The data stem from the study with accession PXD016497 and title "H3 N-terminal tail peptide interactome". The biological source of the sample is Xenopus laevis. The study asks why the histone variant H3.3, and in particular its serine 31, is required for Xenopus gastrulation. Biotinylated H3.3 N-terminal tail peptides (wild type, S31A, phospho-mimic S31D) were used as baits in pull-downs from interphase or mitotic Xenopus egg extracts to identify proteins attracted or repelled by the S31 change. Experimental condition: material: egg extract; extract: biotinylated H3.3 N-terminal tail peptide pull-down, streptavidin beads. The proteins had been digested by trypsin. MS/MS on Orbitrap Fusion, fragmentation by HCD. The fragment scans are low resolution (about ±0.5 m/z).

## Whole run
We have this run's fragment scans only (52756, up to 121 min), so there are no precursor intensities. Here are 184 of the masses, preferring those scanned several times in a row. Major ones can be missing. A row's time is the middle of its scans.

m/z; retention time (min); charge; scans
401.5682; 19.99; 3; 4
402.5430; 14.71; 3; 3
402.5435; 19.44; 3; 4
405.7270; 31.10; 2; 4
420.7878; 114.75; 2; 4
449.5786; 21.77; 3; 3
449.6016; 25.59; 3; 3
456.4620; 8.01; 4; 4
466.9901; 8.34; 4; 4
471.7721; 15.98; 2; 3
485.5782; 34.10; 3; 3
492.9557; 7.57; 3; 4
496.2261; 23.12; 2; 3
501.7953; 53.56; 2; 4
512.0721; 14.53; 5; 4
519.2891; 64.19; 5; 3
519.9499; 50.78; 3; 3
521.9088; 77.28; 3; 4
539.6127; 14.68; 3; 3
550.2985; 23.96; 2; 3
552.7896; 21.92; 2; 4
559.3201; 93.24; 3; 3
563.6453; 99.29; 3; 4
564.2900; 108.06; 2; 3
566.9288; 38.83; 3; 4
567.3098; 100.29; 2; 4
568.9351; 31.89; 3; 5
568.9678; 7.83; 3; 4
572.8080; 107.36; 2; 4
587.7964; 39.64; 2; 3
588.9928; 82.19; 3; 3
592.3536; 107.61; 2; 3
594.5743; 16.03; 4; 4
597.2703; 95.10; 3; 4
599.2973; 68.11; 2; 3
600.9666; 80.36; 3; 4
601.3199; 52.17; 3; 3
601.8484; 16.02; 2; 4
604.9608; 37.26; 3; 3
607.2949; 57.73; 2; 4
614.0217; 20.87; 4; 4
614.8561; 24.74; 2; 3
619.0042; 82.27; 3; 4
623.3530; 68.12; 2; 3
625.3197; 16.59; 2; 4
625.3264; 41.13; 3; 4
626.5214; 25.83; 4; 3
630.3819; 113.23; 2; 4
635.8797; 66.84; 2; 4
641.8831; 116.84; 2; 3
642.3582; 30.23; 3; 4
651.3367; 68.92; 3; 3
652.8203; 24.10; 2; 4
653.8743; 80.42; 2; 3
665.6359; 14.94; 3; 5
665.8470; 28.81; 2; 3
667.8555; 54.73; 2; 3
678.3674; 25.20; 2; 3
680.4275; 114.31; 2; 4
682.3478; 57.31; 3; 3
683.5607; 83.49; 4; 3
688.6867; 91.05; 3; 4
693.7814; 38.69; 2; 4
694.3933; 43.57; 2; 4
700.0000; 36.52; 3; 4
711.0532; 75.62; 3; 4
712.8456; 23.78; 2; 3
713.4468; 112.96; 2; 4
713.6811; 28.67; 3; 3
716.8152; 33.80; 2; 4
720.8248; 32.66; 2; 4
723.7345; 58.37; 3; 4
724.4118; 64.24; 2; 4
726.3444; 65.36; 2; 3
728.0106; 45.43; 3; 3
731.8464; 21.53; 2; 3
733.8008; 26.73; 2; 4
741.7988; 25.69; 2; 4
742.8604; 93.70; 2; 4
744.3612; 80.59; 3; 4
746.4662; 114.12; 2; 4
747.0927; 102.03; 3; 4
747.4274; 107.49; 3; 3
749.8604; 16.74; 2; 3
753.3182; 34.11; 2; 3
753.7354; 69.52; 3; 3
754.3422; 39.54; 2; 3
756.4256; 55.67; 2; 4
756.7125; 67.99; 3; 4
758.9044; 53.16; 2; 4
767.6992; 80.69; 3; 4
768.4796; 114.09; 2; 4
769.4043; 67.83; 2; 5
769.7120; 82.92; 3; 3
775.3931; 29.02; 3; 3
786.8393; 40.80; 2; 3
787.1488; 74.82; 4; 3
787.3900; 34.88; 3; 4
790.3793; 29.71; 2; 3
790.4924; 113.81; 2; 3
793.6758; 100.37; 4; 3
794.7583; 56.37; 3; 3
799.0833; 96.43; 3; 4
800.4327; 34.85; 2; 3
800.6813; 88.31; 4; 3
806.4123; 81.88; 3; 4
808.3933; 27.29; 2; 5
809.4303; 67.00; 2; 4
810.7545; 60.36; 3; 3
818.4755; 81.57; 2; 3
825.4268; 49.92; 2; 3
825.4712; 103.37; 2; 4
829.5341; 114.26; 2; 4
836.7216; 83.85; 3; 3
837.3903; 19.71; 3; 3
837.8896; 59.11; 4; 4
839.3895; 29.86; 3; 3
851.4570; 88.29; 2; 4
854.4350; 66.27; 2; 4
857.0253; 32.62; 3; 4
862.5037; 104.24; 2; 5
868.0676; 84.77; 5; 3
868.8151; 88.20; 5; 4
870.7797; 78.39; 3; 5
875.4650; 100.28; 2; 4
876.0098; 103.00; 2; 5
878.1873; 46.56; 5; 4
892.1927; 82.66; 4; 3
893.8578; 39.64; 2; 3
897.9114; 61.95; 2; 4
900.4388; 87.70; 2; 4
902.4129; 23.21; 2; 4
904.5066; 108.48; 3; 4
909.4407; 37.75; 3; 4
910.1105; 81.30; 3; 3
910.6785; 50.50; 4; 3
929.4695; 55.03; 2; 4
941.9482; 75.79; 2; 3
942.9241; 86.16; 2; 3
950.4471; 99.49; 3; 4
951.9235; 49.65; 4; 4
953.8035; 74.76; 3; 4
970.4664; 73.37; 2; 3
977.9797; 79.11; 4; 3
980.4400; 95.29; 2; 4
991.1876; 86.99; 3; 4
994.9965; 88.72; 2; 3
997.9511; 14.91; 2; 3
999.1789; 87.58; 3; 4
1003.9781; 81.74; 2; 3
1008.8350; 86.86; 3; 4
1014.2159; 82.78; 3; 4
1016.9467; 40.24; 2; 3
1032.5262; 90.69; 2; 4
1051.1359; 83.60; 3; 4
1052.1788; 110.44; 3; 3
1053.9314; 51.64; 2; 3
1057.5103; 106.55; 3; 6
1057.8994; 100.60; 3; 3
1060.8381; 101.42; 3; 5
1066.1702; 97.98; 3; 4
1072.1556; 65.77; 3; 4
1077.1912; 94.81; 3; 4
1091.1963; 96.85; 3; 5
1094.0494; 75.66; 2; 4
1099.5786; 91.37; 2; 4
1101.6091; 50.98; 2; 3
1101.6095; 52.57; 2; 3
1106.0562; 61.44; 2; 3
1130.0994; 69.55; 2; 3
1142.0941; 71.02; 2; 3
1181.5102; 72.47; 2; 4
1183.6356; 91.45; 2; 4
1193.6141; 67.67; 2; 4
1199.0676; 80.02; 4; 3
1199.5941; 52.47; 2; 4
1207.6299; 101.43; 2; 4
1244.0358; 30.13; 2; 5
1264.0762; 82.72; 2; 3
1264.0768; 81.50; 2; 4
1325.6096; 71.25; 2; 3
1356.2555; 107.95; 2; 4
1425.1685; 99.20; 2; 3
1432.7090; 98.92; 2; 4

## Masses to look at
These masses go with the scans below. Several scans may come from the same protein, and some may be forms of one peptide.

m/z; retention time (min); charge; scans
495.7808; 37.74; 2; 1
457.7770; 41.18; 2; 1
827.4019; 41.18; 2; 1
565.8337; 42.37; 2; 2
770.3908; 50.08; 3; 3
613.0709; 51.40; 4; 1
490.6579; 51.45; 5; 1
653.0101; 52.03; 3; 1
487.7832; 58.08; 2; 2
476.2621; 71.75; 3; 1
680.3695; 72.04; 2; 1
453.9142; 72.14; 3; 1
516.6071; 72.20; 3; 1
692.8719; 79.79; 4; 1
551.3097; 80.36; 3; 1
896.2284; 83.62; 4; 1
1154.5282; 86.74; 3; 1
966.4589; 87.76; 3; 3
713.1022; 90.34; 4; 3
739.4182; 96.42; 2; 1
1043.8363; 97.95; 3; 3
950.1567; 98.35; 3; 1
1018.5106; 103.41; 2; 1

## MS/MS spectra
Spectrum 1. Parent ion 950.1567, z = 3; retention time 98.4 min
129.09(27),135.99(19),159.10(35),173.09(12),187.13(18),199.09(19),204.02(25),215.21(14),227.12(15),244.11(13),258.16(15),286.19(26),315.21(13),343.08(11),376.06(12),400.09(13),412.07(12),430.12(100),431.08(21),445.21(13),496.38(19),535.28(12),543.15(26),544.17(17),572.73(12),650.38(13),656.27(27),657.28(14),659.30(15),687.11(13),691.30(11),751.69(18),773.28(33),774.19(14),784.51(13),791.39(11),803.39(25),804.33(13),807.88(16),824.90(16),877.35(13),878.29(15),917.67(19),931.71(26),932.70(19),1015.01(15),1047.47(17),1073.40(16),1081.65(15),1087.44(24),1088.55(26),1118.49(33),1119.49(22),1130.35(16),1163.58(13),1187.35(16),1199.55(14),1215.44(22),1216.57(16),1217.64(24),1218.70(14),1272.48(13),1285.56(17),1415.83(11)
Possible identities:
1) REPLYNWQQTGEEVTLTFLLPEGK: 0.99
Source protein: NudC domain-containing protein 1 (nudcd1, Q7T0S2)
Marked peaks: 129.09: a1+ or y1-H2O+, 135.99: immonium Y, 159.10: immonium W, 204.02: y2+, 286.19: b2+, 412.07: y4-H2O+, 430.12: y4+, 431.08: y4+ 13C, 543.15: y5+, 656.27: y6+, 657.28: y6+ 13C, 659.30: b5+, 751.69: b12++, 773.28: b6+, 774.19: b6+ 13C, 803.39: y7+, 804.33: y7+ 13C, 1087.44: b8+, 1118.49: y10+, 1119.49: y10+ 13C, 1199.55: y11-H2O+, 1215.44: b9+, 1216.57: b9+ 13C, 1217.64: y11+, 1218.70: y11+ 13C

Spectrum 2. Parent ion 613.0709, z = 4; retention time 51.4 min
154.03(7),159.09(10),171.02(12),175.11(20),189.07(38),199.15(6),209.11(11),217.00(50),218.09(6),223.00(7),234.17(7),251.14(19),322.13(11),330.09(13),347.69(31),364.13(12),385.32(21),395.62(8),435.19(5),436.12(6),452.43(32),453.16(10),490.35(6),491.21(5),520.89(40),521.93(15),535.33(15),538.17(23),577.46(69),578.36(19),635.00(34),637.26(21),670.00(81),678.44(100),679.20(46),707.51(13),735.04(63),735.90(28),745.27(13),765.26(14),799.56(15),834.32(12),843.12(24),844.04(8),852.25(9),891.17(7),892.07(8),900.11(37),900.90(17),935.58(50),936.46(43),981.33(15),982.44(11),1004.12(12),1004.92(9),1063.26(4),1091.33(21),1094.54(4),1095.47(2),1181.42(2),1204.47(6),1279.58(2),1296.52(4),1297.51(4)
Possible identities:
1) SEILHANSELSDIHIQSMLRR: 0.99
Source protein: acetyl-CoA carboxylase (LOC108715603, A0A1L8HZX3)
Marked peaks: 175.11: y1+, 189.07: a2+, 199.15: b2-H2O+, 217.00: b2+, 223.00: y3++, 330.09: b3+, 452.43: y7++, 490.35: y12+++, 520.89: y8++, 577.46: y9++, 635.00: y10++, 678.44: y11++, 707.51: y18+++ or b19+++, 735.04: y12++, 745.27: y19+++, 799.56: y13++, 834.32: b8-H2O+ or y14-H2O++, 843.12: y14++, 852.25: b8+, 891.17: y15-H2O++, 900.11: y15++, 935.58: y16++, 981.33: b9+, 982.44: b9+ 13C, 1004.12: y17++, 1094.54: b10+, 1095.47: b10+ 13C, 1279.58: b12-NH3+, 1296.52: b12+, 1297.51: b12+ 13C

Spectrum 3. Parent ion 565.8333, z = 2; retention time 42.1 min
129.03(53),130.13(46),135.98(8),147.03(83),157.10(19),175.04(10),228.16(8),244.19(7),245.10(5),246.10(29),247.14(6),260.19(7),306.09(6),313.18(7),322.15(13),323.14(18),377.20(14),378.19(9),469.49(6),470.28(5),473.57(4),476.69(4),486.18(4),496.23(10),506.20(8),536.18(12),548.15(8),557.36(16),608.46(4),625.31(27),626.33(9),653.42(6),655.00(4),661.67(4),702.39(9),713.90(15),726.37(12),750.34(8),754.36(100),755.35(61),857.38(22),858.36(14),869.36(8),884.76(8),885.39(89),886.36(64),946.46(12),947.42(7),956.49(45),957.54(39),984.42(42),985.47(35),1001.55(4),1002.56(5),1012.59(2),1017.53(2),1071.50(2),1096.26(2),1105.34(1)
Possible identities:
1) RLLLEEMVK: 0.99
Source protein: acetyl-CoA carboxylase (LOC108715603, A0A1L8HZX3)
Marked peaks: 129.03: a1+ or y1-H2O+, 147.03: y1+, 228.16: y2-H2O+, 246.10: y2+, 313.18: b5++, 377.20: y3+, 496.23: b4+, 506.20: y4+, 625.31: b5+, 626.33: b5+ 13C, 726.37: a6+, 754.36: b6+, 755.35: b6+ 13C, 857.38: a7+, 885.39: b7+, 886.36: b7+ 13C, 956.49: a8+ or y8-H2O+, 984.42: b8+

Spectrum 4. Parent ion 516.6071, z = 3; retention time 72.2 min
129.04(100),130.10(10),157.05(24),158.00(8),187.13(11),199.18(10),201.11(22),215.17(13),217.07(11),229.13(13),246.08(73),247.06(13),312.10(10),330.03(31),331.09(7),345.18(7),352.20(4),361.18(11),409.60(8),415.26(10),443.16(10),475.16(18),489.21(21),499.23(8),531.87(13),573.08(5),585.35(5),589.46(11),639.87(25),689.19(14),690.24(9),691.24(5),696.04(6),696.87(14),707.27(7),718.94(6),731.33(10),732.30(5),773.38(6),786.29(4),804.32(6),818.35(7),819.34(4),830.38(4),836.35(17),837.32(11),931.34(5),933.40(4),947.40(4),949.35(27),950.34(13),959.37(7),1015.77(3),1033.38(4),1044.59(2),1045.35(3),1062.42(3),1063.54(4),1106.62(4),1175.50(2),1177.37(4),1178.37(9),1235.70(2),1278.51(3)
Possible identities:
1) GVITDILEW[Dioxidation]KDAR: 0.90
Source protein: acetyl-CoA carboxylase (LOC108715603, A0A1L8HZX3)
Marked peaks: 129.04: a2+, 157.05: b2+, 229.13: y2-NH3+, 246.08: y2+, 361.18: y3+, 409.60: y6-H2O++, 475.16: y7++, 489.21: y4+, 531.87: y8++, 585.35: b10-H2O++, 589.46: y9++, 639.87: y10++, 689.19: y5-H2O+, 707.27: y5+, 818.35: y6-H2O+, 836.35: y6+, 837.32: y6+ 13C, 949.35: y7+, 950.34: y7+ 13C, 1044.59: y8-H2O+, 1062.42: y8+, 1278.51: y10+

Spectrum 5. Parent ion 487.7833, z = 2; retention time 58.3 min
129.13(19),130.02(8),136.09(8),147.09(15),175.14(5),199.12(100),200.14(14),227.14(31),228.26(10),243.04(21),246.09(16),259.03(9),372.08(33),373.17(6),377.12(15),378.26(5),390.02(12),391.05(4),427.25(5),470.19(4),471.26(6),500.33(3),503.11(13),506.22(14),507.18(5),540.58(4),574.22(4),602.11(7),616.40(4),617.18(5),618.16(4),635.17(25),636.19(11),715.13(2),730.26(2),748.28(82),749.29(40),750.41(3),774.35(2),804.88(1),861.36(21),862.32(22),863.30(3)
Compared with scan 3, this peptide measures about 156.10 Da lighter. The peaks in common include scan 3's y1+, y2+, y3+ and y4+.
Possible identities:
1) LLLEEMVK: 0.99
Source protein: acetyl-CoA carboxylase (LOC108715603, A0A1L8HZX3)
Marked peaks: 147.09: y1+, 199.12: a2+, 227.14: b2+, 246.09: y2+, 377.12: y3+, 378.26: y3+ 13C, 506.22: y4+, 507.18: y4+ 13C, 617.18: y5-H2O+, 635.17: y5+, 636.19: y5+ 13C, 730.26: y6-H2O+, 748.28: y6+, 749.29: y6+ 13C, 861.36: y7+

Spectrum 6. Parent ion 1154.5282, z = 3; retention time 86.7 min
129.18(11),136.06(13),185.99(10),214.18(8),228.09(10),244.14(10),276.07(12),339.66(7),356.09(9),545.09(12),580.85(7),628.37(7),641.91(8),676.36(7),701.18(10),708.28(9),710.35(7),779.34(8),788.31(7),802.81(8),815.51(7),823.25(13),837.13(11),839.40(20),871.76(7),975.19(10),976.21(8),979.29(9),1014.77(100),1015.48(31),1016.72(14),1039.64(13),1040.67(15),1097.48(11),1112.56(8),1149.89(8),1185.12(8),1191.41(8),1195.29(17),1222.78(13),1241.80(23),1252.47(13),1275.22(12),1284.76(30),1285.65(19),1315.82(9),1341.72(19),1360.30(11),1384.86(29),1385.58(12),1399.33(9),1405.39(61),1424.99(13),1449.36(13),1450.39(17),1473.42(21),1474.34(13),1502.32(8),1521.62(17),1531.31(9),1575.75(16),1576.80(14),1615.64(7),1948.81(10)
Possible identities:
1) LNSSYESLSGGSTTEGFEDFTGGVAEMYELRK: 0.90
Source protein: Calpain-1 catalytic subunit (capn11.L, Q6PAF2)
Marked peaks: 129.18: y1-H2O+, 136.06: immonium Y, 228.09: b2+, 545.09: y4+, 676.36: b6-H2O+, 708.28: y5+, 802.81: y22-H2O+++, 839.40: y6+, 975.19: y17++, 1014.77: y28-H2O+++, 1039.64: y18++ or y8+, 1252.47: y11+, 1284.76: y24++, 1384.86: y26++, 1449.36: y27++, 1521.62: y28-H2O++, 1615.64: y14+, 1948.81: y17+

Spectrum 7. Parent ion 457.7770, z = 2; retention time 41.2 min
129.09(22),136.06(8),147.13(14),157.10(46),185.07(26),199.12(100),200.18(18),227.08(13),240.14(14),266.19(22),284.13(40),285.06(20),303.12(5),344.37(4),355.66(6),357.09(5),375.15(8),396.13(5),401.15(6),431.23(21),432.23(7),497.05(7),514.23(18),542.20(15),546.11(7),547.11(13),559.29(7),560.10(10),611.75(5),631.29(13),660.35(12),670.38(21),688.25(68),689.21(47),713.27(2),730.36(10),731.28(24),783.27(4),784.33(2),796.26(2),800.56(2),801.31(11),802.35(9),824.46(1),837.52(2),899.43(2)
Possible identities:
1) ILKEFHK: 0.99
Source protein: DEP domain-containing protein 4 (depdc4.L, A0A1L8GY04)
Marked peaks: 129.09: y1-H2O+, 147.13: y1+, 199.12: a2+, 227.08: b2+, 266.19: y2-H2O+, 284.13: y2+, 401.15: y6++, 431.23: y3+, 432.23: y3+ 13C, 542.20: y4-H2O+, 560.10: y4+, 631.29: b5+, 670.38: y5-H2O+, 688.25: y5+, 783.27: y6-H2O+, 801.31: y6+

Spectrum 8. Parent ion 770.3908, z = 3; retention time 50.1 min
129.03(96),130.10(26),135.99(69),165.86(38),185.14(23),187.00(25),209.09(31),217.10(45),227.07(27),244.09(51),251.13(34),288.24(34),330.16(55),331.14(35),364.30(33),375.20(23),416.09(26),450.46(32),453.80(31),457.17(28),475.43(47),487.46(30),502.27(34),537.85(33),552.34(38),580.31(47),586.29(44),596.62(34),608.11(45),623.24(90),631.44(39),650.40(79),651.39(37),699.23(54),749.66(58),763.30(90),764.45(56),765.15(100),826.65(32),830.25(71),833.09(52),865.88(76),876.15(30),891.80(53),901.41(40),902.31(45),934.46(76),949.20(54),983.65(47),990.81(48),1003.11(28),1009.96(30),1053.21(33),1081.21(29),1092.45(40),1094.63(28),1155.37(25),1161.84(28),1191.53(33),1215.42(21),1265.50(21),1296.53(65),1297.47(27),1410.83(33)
Against scan 2, this peptide measures about 140.10 Da lighter. The peaks in common include scan 2's b2+, b3+, b10+ and b12+. Moved by the same mass, divided by the ion's charge: scan 2's y11++ to 608.11 (y10++ here), y16++ to 865.88 (y15++ here), y17++ to 934.46 (y16++ here).
Possible identities:
1) SEILHANSELSDIHIQSM[Oxidation]LR: 0.99
Source protein: acetyl-CoA carboxylase (LOC108715603, A0A1L8HZX3)
Marked peaks: 217.10: b2+, 288.24: y2+, 330.16: b3+, 580.31: b5+, 608.11: y10++, 623.24: y16+++, 650.40: y5+, 763.30: y6+, 764.45: y6+ 13C, 830.25: y14++ or b15++, 865.88: y15++, 934.46: y16++, 990.81: y17++, 1094.63: b10+, 1215.42: y10+, 1296.53: b12+, 1297.47: b12+ 13C

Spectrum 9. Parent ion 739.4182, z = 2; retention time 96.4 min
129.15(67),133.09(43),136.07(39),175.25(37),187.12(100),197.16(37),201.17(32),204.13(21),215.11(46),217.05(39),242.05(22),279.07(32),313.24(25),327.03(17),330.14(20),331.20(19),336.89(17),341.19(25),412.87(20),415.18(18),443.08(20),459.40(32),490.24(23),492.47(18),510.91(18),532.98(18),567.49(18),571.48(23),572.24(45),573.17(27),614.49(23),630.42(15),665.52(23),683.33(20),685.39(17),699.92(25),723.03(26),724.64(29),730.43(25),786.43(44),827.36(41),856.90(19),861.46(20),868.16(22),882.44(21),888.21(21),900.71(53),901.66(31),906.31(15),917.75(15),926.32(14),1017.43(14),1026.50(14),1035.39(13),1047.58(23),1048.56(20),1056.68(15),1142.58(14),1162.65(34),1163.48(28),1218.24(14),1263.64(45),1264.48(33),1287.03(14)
Possible identities:
1) LTTDFNTILQALK: 0.99
Source protein: Lupus La protein homolog A (ssb-a, P28048)
Marked peaks: 129.15: y1-H2O+, 187.12: a2+, 197.16: b2-H2O+, 215.11: b2+, 242.05: y2-H2O+, 313.24: y3-H2O+, 459.40: y4+, 572.24: y5+, 685.39: y6+, 730.43: prec-H2O++, 786.43: y7+, 882.44: y8-H2O+, 900.71: y8+, 901.66: y8+ 13C, 906.31: b8+, 1047.58: y9+, 1162.65: y10+, 1163.48: y10+ 13C, 1263.64: y11+, 1264.48: y11+ 13C

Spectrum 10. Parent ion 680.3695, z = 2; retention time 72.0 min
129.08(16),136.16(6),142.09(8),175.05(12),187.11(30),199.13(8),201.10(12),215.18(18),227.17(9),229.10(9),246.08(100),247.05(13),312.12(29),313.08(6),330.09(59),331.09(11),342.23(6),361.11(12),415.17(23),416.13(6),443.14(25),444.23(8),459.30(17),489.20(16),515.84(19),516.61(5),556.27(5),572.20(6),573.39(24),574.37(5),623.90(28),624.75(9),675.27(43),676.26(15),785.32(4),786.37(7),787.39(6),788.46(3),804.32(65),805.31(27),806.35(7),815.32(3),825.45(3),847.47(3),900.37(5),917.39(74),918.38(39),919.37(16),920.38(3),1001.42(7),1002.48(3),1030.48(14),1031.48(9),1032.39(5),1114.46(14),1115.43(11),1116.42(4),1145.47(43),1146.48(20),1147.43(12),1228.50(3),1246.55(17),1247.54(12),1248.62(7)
Compared with scan 4, this peptide measures about 188.08 Da lighter. The peaks in common include scan 4's y2+, y3+ and y4+.
Possible identities:
1) ITDILEWKDAR: 0.99
Source protein: acetyl-CoA carboxylase (LOC108715603, A0A1L8HZX3)
Marked peaks: 175.05: y1+, 187.11: a2+, 215.18: b2+, 229.10: y2-NH3+, 246.08: y2+, 312.12: b3-H2O+, 330.09: b3+, 361.11: y3+, 415.17: a4+, 443.14: b4+, 444.23: b4+ 13C, 459.30: y7++, 489.20: y4+, 515.84: y8++, 556.27: b5+, 573.39: y9++, 623.90: y10++, 675.27: y5+, 676.26: y5+ 13C, 786.37: y6-H2O+, 804.32: y6+, 805.31: y6+ 13C, 900.37: y7-NH3+, 917.39: y7+, 918.38: y7+ 13C, 1030.48: y8+, 1031.48: y8+ 13C, 1114.46: b9+, 1115.43: b9+ 13C, 1145.47: y9+, 1146.48: y9+ 13C, 1228.50: y10-H2O+, 1246.55: y10+, 1247.54: y10+ 13C

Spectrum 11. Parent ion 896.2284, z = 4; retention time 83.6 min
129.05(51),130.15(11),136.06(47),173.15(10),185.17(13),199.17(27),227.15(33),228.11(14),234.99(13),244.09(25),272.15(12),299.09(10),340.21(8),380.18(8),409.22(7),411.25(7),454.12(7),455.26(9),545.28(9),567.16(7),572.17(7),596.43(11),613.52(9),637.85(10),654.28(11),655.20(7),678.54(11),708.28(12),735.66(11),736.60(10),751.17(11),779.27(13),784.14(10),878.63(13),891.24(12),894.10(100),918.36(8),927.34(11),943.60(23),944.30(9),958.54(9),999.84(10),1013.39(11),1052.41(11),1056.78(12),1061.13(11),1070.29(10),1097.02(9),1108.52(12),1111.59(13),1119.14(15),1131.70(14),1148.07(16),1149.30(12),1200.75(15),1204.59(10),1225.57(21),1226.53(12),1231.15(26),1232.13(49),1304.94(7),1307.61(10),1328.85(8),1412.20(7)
Possible identities:
1) EVSTQIRLPPGEYIIVPSTFEPHKEADFIIR: 0.90
Source protein: Calpain-1 catalytic subunit (capn11.L, Q6PAF2)
Marked peaks: 136.06: immonium Y, 545.28: b5+, 596.43: y15+++, 613.52: y10++, 654.28: b12++, 894.10: y15++, 927.34: b8+, 943.60: y16++, 999.84: y17++, 1013.39: y26+++, 1056.78: y18++, 1111.59: y9-NH3+, 1225.57: y10+, 1226.53: y10+ 13C, 1231.15: y21++, 1307.61: b12+

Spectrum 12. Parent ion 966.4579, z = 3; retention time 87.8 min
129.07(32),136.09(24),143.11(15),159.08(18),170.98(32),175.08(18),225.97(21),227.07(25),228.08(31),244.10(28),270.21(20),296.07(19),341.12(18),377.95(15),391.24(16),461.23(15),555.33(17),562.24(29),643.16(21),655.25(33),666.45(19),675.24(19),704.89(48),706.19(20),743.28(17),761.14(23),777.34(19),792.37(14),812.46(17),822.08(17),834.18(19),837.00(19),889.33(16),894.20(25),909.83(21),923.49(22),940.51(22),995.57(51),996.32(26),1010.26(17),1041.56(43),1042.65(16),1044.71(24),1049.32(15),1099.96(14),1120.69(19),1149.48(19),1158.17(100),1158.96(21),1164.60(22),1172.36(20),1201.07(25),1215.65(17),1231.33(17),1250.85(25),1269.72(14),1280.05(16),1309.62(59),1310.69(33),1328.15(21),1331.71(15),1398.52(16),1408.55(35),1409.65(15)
Possible identities:
1) GLVQANPEVAMDC[Trioxidation]IVHMTQHITSAQR: 0.90
Source protein: acetyl-CoA carboxylase (LOC108715603, A0A1L8HZX3)
Marked peaks: 143.11: a2+, 170.98: b2+, 175.08: y1+, 270.21: b3+, 461.23: y4+, 555.33: a6+, 562.24: y5+, 655.25: y11++, 675.24: y6+, 704.89: y12++, 792.37: b8-NH3+, 812.46: y7+, 834.18: y22+++, 837.00: y14++, 909.83: y24+++, 940.51: y8+, 995.57: y17++, 1041.56: y9+, 1042.65: y9+ 13C, 1158.17: y20++, 1250.85: y22++, 1309.62: y11+, 1310.69: y11+ 13C, 1408.55: y12+, 1409.65: y12+ 13C

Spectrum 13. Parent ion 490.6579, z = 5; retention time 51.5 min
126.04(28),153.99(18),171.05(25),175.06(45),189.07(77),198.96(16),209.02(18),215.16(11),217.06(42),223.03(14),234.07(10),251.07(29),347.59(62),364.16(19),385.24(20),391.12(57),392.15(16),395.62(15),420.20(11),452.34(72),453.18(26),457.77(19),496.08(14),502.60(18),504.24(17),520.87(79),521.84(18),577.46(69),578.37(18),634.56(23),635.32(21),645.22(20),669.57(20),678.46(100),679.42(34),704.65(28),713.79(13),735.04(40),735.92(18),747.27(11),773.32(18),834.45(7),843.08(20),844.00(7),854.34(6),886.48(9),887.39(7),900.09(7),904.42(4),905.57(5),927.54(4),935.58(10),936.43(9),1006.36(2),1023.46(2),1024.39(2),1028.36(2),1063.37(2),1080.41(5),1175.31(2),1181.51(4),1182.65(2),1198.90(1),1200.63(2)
Same neutral mass as scan 2, in a different charge state and at about the same time. Shared peaks include scan 2's y7++, y8++, y9++, y11++, y12++, y14++, y15++ and y16++.
Possible identities:
1) SEILHANSELSDIHIQSMLRR: 0.99
Source protein: acetyl-CoA carboxylase (LOC108715603, A0A1L8HZX3)
Marked peaks: 175.06: y1+, 189.07: a2+, 198.96: b2-H2O+, 217.06: b2+, 452.34: y7++, 520.87: y8++, 577.46: y9++, 669.57: b18+++ or y11-H2O++, 678.46: y11++, 735.04: y12++, 747.27: b7-H2O+, 773.32: y6-NH3+, 843.08: y14++, 886.48: y7-NH3+, 900.09: y15++, 935.58: y16++, 1023.46: y8-NH3+, 1181.51: b11+, 1182.65: b11+ 13C

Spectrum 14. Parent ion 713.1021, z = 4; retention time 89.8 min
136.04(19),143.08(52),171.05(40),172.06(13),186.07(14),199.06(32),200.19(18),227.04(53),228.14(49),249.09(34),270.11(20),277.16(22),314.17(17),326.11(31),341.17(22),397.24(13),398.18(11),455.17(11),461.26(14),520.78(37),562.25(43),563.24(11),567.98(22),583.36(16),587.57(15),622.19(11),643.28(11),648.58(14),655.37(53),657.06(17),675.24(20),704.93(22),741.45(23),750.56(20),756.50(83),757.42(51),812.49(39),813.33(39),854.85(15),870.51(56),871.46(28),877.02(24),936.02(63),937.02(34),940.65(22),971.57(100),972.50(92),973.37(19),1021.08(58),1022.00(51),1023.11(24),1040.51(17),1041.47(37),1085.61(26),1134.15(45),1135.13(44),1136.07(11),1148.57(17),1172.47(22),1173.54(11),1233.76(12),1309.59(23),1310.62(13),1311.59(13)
Relative to scan 12, this peptide measures about 47.97 Da lighter. The peaks in common include that scan's y5+, y6+, y7+, y8+, y9+, y11+, y11++ and y12++. Moved by the same mass, divided by the ion's charge: scan 12's y14++ to 813.33, y17++ to 971.57, y20++ to 1134.15.
Possible identities:
1) GLVQANPEVAMDCIVHMTQHITSAQR: 0.99
Source protein: acetyl-CoA carboxylase (LOC108715603, A0A1L8HZX3)
Marked peaks: 143.08: a2+, 171.05: b2+, 270.11: b3+, 461.26: y4+, 562.25: y5+, 563.24: y5+ 13C, 583.36: b6+, 655.37: y11++, 675.24: y6+, 704.93: y12++, 756.50: y20+++, 812.49: y7+, 813.33: y14++, 870.51: y15++, 936.02: y16++, 940.65: y8+, 971.57: y17++, 1021.08: y18++, 1041.47: y9+, 1085.61: y19++, 1134.15: y20++, 1172.47: y10+, 1173.54: y10+ 13C, 1309.59: y11+, 1310.62: y11+ 13C

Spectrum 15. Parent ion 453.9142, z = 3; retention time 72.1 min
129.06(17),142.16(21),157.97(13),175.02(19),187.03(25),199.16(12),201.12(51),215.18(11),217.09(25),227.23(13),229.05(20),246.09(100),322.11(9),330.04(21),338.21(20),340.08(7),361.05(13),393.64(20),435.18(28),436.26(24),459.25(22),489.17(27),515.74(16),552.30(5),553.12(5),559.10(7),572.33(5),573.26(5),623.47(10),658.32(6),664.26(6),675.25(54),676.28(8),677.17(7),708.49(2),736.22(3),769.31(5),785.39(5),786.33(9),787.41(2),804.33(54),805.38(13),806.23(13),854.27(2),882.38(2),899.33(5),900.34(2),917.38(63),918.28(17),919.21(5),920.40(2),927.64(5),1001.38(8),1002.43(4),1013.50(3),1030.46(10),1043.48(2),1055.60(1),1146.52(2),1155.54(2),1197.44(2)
The same neutral mass as scan 10, at another charge and at about the same time. The peaks in common include that scan's y4+, y5+, y6+, y7+, y7++, y8+, y8++ and y9++.
Possible identities:
1) ITDILEWKDAR: 0.99
Source protein: acetyl-CoA carboxylase (LOC108715603, A0A1L8HZX3)
Marked peaks: 157.97: y1-NH3+, 175.02: y1+, 187.03: a2+, 215.18: b2+, 229.05: y2-NH3+, 246.09: y2+, 330.04: b3+, 338.21: y5++, 361.05: y3+, 393.64: y6-H2O++, 459.25: y7++, 489.17: y4+, 515.74: y8++, 573.26: y9++, 658.32: y5-NH3+, 675.25: y5+, 676.28: y5+ 13C, 786.33: y6-H2O+, 787.41: y6-H2O+ 13C, 804.33: y6+, 805.38: y6+ 13C, 899.33: y7-H2O+, 917.38: y7+, 918.28: y7+ 13C, 1013.50: y8-NH3+, 1030.46: y8+

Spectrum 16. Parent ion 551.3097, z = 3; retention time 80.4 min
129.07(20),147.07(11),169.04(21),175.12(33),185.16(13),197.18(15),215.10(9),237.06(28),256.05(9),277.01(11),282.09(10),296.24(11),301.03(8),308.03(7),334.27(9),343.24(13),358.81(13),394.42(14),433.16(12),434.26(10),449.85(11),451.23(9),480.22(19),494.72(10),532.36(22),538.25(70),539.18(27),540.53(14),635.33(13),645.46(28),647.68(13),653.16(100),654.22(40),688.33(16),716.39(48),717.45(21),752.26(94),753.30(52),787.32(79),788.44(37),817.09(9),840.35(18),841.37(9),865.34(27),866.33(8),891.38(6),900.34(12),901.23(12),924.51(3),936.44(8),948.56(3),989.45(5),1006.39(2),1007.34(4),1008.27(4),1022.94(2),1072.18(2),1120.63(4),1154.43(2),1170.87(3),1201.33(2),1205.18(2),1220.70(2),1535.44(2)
Possible identities:
1) VHPVVLAAIVDSFER: 0.99
Source protein: Eukaryotic translation initiation factor 3 subunit F (EIF3F, A0A248RGK4)
Marked peaks: 175.12: y1+, 237.06: b2+, 334.27: b3+, 358.81: b7++, 394.42: b8++, 433.16: b4+ or y7++, 451.23: y3+, 532.36: b5+, 538.25: y4+, 539.18: y4+ 13C, 635.33: y5-H2O+, 645.46: b6+, 653.16: y5+, 654.22: y5+ 13C, 716.39: b7+, 717.45: b7+ 13C, 752.26: y6+, 753.30: y6+ 13C, 787.32: b8+, 788.44: b8+ 13C, 865.34: y7+, 866.33: y7+ 13C, 900.34: b9+, 936.44: y8+, 989.45: y9-H2O+, 1007.34: y9+, 1008.27: y9+ 13C, 1120.63: y10+

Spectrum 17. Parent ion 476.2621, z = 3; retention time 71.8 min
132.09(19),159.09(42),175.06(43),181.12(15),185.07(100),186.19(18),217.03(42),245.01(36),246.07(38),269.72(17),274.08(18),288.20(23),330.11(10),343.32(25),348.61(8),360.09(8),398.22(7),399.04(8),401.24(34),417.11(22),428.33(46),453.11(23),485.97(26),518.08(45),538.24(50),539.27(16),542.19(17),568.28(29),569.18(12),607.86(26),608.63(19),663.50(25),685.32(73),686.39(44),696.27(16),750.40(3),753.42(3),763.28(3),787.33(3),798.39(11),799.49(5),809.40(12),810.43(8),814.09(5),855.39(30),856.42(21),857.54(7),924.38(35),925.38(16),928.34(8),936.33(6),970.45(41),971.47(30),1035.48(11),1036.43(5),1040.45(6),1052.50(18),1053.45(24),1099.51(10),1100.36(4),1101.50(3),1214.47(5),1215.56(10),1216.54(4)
Possible identities:
1) VIDEDGLFHLIR: 0.99
Source protein: Replication factor C subunit 1 (rfc1.L, A0A974DXM6)
Marked peaks: 175.06: y1+, 185.07: a2+, 269.72: y4++, 288.20: y2+, 343.32: y5++, 401.24: y3+, 428.33: y7++, 485.97: y8++, 538.24: y4+, 539.27: y4+ 13C, 607.86: y10++, 685.32: y5+, 798.39: y6+, 799.49: y6+ 13C, 855.39: y7+, 856.42: y7+ 13C, 970.45: y8+, 971.47: y8+ 13C, 1099.51: y9+, 1100.36: y9+ 13C, 1214.47: y10+

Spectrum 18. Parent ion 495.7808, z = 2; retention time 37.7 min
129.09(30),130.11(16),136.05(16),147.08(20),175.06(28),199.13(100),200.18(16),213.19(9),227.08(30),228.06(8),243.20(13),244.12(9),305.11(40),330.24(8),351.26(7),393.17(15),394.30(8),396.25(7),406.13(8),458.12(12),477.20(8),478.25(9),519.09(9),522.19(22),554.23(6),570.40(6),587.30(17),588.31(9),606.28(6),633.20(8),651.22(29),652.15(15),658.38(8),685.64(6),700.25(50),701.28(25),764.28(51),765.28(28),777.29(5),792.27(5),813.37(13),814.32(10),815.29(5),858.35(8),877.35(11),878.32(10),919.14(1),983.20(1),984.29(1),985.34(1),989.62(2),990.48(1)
Against scan 5, the neutral mass is about 16.00 Da heavier. Shared peaks include that scan's b2+ and y1+. Shifted by that mass: scan 5's y3+ to 393.17, y4+ to 522.19, y5+ to 651.22, y6+ to 764.28, y7+ to 877.35.
Possible identities:
1) LLLEEM[Oxidation]VK: 0.99
Source protein: acetyl-CoA carboxylase (LOC108715603, A0A1L8HZX3)
Marked peaks: 129.09: y1-H2O+, 147.08: y1+, 199.13: a2+, 227.08: b2+, 393.17: y3+, 522.19: y4+, 570.40: a5+, 633.20: y5-H2O+, 651.22: y5+, 652.15: y5+ 13C, 764.28: y6+, 765.28: y6+ 13C, 877.35: y7+

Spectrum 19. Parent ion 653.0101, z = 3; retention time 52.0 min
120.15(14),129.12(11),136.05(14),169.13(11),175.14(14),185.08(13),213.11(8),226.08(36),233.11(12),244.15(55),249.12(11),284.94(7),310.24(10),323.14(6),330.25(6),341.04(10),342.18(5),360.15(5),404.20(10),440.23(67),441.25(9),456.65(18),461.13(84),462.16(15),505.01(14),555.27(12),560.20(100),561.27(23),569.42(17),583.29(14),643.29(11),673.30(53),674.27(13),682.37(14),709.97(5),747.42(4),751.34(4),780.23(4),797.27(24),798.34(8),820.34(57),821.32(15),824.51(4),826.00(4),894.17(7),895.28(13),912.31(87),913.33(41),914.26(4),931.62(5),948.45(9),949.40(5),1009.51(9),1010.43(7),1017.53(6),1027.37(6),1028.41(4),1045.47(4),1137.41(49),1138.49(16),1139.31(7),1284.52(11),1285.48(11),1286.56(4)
Possible identities:
1) RPSEIVDDPQFIVGGATR: 0.99
Source protein: Calpain-1 catalytic subunit (capn11.L, Q6PAF2)
Marked peaks: 120.15: immonium F, 175.14: y1+, 226.08: a2+, 323.14: b3-H2O+, 341.04: b3+, 404.20: y4+, 456.65: b8++, 461.13: y5+, 462.16: y5+ 13C, 505.01: b9++, 560.20: y6+, 561.27: y6+ 13C, 569.42: b10++, 583.29: b5+, 643.29: b11++, 673.30: y7+, 674.27: y7+ 13C, 682.37: b6+, 780.23: b7-NH3+, 797.27: b7+, 798.34: b7+ 13C, 820.34: y8+, 821.32: y8+ 13C, 895.28: b8-NH3+, 912.31: b8+, 913.33: b8+ 13C, 948.45: y9+, 949.40: y9+ 13C, 1009.51: b9+, 1010.43: b9+ 13C, 1027.37: y10-H2O+, 1045.47: y10+, 1137.41: b10+, 1138.49: b10+ 13C, 1284.52: b11+, 1285.48: b11+ 13C

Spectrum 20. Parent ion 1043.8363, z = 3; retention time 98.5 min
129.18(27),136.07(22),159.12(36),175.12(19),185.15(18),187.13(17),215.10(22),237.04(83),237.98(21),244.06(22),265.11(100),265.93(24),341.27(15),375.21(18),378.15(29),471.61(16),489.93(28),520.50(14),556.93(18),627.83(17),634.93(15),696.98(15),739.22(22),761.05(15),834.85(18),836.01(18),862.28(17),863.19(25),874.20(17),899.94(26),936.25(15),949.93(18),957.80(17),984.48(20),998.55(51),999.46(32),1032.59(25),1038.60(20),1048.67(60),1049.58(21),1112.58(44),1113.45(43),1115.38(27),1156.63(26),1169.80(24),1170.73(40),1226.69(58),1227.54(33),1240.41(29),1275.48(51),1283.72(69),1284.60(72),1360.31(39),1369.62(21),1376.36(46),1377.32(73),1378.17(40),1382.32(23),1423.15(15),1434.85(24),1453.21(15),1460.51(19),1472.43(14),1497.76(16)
Possible identities:
1) TYLWDNNQVVVEWLEKHLNEEDEAR: 0.99
Source protein: acetyl-CoA carboxylase (LOC108715603, A0A1L8HZX3)
Marked peaks: 136.07: immonium Y, 159.12: immonium W, 175.12: y1+, 237.04: a2+, 265.11: b2+, 375.21: y3+, 378.15: b3+, 489.93: y4+, 556.93: y9++ or y13+++, 834.85: y13++, 862.28: y7+, 998.55: y16++, 1112.58: y9+, 1240.41: y10+, 1283.72: y21++, 1369.62: y11+, 1376.36: y22++

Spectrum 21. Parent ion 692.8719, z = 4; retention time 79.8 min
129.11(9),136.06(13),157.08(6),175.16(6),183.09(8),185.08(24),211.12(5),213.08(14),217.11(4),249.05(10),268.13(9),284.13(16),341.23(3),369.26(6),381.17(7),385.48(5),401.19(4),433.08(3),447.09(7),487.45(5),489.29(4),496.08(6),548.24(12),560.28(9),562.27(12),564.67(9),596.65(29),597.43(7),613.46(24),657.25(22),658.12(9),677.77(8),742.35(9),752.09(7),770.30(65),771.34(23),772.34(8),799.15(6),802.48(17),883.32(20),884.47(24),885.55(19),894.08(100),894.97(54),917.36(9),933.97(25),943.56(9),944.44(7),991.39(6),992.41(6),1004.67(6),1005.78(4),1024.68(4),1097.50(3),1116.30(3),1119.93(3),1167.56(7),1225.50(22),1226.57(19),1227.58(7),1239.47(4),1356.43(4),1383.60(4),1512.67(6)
Compared with scan 11, this peptide measures about 813.43 Da lighter. Recurring here: that scan's y10+, y10++, y15++, y15+++ and y16++.
Possible identities:
1) LPPGEYIIVPSTFEPHKEADFIIR: 0.99
Source protein: Calpain-1 catalytic subunit (capn11.L, Q6PAF2)
Marked peaks: 136.06: immonium Y, 157.08: y1-H2O+, 175.16: y1+, 183.09: a2+, 211.12: b2+, 401.19: y3+, 548.24: y4+, 564.67: y9++, 596.65: y15+++, 613.46: y10++, 657.25: b6+, 658.12: b6+ 13C, 677.77: y11++, 742.35: a7+ or y12-H2O++, 770.30: b7+, 771.34: b7+ 13C, 883.32: b8+, 894.08: y15++, 943.56: y16++, 1225.50: y10+, 1226.57: y10+ 13C

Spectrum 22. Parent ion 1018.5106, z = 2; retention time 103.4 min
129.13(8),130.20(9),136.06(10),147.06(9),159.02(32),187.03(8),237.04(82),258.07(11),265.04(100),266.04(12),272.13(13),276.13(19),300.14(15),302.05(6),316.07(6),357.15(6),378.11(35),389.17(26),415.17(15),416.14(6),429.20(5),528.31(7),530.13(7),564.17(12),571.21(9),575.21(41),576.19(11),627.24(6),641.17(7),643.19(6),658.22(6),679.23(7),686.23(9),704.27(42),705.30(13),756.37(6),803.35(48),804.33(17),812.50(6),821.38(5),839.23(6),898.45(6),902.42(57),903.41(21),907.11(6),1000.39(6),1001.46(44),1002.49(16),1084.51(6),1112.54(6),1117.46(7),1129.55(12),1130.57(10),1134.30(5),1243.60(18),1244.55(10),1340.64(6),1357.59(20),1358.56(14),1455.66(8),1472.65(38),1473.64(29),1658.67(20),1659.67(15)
Relative to scan 20, this peptide measures about 1093.48 Da lighter. Recurring here: scan 20's b2+ and b3+. Shifted by that mass: scan 20's y10+ to 147.06 (y1+ here), y11+ to 276.13 (y2+ here).
Possible identities:
1) TYLWDNNQVVVEWLEK: 0.99
Source protein: acetyl-CoA carboxylase (LOC108715603, A0A1L8HZX3)
Marked peaks: 129.13: y1-H2O+, 136.06: immonium Y, 147.06: y1+, 159.02: immonium W, 237.04: a2+, 258.07: y2-H2O+, 265.04: b2+, 276.13: y2+, 378.11: b3+, 389.17: y3+, 564.17: b4+, 575.21: y4+, 576.19: y4+ 13C, 679.23: b5+, 686.23: y5-H2O+, 704.27: y5+, 705.30: y5+ 13C, 803.35: y6+, 804.33: y6+ 13C, 902.42: y7+, 903.41: y7+ 13C, 1001.46: y8+, 1002.49: y8+ 13C, 1112.54: y9-NH3+, 1117.46: b9-NH3+, 1129.55: y9+, 1130.57: y9+ 13C, 1134.30: b9+, 1243.60: y10+, 1244.55: y10+ 13C, 1340.64: y11-NH3+, 1357.59: y11+, 1358.56: y11+ 13C, 1455.66: y12-NH3+, 1472.65: y12+, 1473.64: y12+ 13C, 1658.67: y13+, 1659.67: y13+ 13C

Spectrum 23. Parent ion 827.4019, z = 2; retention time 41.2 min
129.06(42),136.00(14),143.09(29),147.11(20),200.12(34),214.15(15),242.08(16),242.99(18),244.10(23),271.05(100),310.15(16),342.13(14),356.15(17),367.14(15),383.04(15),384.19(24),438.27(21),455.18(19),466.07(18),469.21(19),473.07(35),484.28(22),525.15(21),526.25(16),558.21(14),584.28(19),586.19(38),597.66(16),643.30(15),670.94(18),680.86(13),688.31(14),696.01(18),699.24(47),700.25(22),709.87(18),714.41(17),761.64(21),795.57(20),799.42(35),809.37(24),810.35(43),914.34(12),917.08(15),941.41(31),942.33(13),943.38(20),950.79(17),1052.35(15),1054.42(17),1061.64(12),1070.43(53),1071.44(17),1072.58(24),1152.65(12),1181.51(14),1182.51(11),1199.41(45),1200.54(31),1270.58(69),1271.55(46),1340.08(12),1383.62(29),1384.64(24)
Possible identities:
1) AAQIAEEIESSSQYK: 0.99
Source protein: Ataxin 2 L homeolog isoform X1 (atxn2.L, A0A8J0ULM0)
Marked peaks: 129.06: y1-H2O+, 136.00: immonium Y, 143.09: b2+, 147.11: y1+, 271.05: b3+, 310.15: y2+, 356.15: a4+, 367.14: b4-NH3+, 384.19: b4+, 438.27: y3+ or b5-NH3+, 455.18: b5+, 525.15: y4+, 584.28: b6+, 699.24: y6+, 700.25: y6+ 13C, 809.37: b8-NH3+, 941.41: y8+, 942.33: y8+ 13C, 1070.43: y9+, 1071.44: y9+ 13C, 1181.51: y10-H2O+, 1199.41: y10+, 1200.54: y10+ 13C, 1270.58: y11+, 1271.55: y11+ 13C, 1383.62: y12+, 1384.64: y12+ 13C

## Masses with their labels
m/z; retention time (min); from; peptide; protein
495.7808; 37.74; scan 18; LLLEEM[Oxidation]VK; acetyl-CoA carboxylase (A0A1L8HZX3)
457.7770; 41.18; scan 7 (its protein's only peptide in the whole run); ILKEFHK; depdc4.L (rests on one peptide)
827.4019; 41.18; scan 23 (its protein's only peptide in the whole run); AAQIAEEIESSSQYK; atxn2.L (rests on one peptide)
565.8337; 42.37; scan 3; RLLLEEMVK; acetyl-CoA carboxylase (A0A1L8HZX3)
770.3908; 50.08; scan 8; SEILHANSELSDIHIQSM[Oxidation]LR; acetyl-CoA carboxylase (A0A1L8HZX3)
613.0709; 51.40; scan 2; SEILHANSELSDIHIQSMLRR; acetyl-CoA carboxylase (A0A1L8HZX3)
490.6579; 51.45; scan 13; SEILHANSELSDIHIQSMLRR; acetyl-CoA carboxylase (A0A1L8HZX3)
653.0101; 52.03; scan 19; RPSEIVDDPQFIVGGATR; capn11.L
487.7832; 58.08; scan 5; LLLEEMVK; acetyl-CoA carboxylase (A0A1L8HZX3)
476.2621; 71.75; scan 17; VIDEDGLFHLIR; rfc1.L
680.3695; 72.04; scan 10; ITDILEWKDAR; acetyl-CoA carboxylase (A0A1L8HZX3)
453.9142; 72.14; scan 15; ITDILEWKDAR; acetyl-CoA carboxylase (A0A1L8HZX3)
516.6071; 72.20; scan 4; GVITDILEW[Dioxidation]KDAR; acetyl-CoA carboxylase (A0A1L8HZX3)
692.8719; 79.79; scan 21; LPPGEYIIVPSTFEPHKEADFIIR; capn11.L
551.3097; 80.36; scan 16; VHPVVLAAIVDSFER; EIF3F
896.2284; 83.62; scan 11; EVSTQIRLPPGEYIIVPSTFEPHKEADFIIR; capn11.L
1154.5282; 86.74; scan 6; LNSSYESLSGGSTTEGFEDFTGGVAEMYELRK; capn11.L
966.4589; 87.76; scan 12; GLVQANPEVAMDC[Trioxidation]IVHMTQHITSAQR; acetyl-CoA carboxylase (A0A1L8HZX3)
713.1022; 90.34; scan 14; GLVQANPEVAMDCIVHMTQHITSAQR; acetyl-CoA carboxylase (A0A1L8HZX3)
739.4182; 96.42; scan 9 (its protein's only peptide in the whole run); LTTDFNTILQALK; ssb-a (rests on one peptide)
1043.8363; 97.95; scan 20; TYLWDNNQVVVEWLEKHLNEEDEAR; acetyl-CoA carboxylase (A0A1L8HZX3)
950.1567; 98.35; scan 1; REPLYNWQQTGEEVTLTFLLPEGK; nudcd1
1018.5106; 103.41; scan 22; TYLWDNNQVVVEWLEK; acetyl-CoA carboxylase (A0A1L8HZX3)

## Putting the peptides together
- Scans 2, 3, 4, 5, 8, 10, 12, 13, 14, 15, 18, 20 and 22: 9 peptides of acetyl-CoA carboxylase (LOC108715603, A0A1L8HZX3). These scans cover residues 2279-2291, 2300-2329, 2340-2364 and 2385-2410 of its 2426 residues.
- Scans 6, 11, 19 and 21: 4 peptides of Calpain-1 catalytic subunit (capn11.L, Q6PAF2). These scans cover residues 80-97, 191-222 and 473-503 of its 704 residues.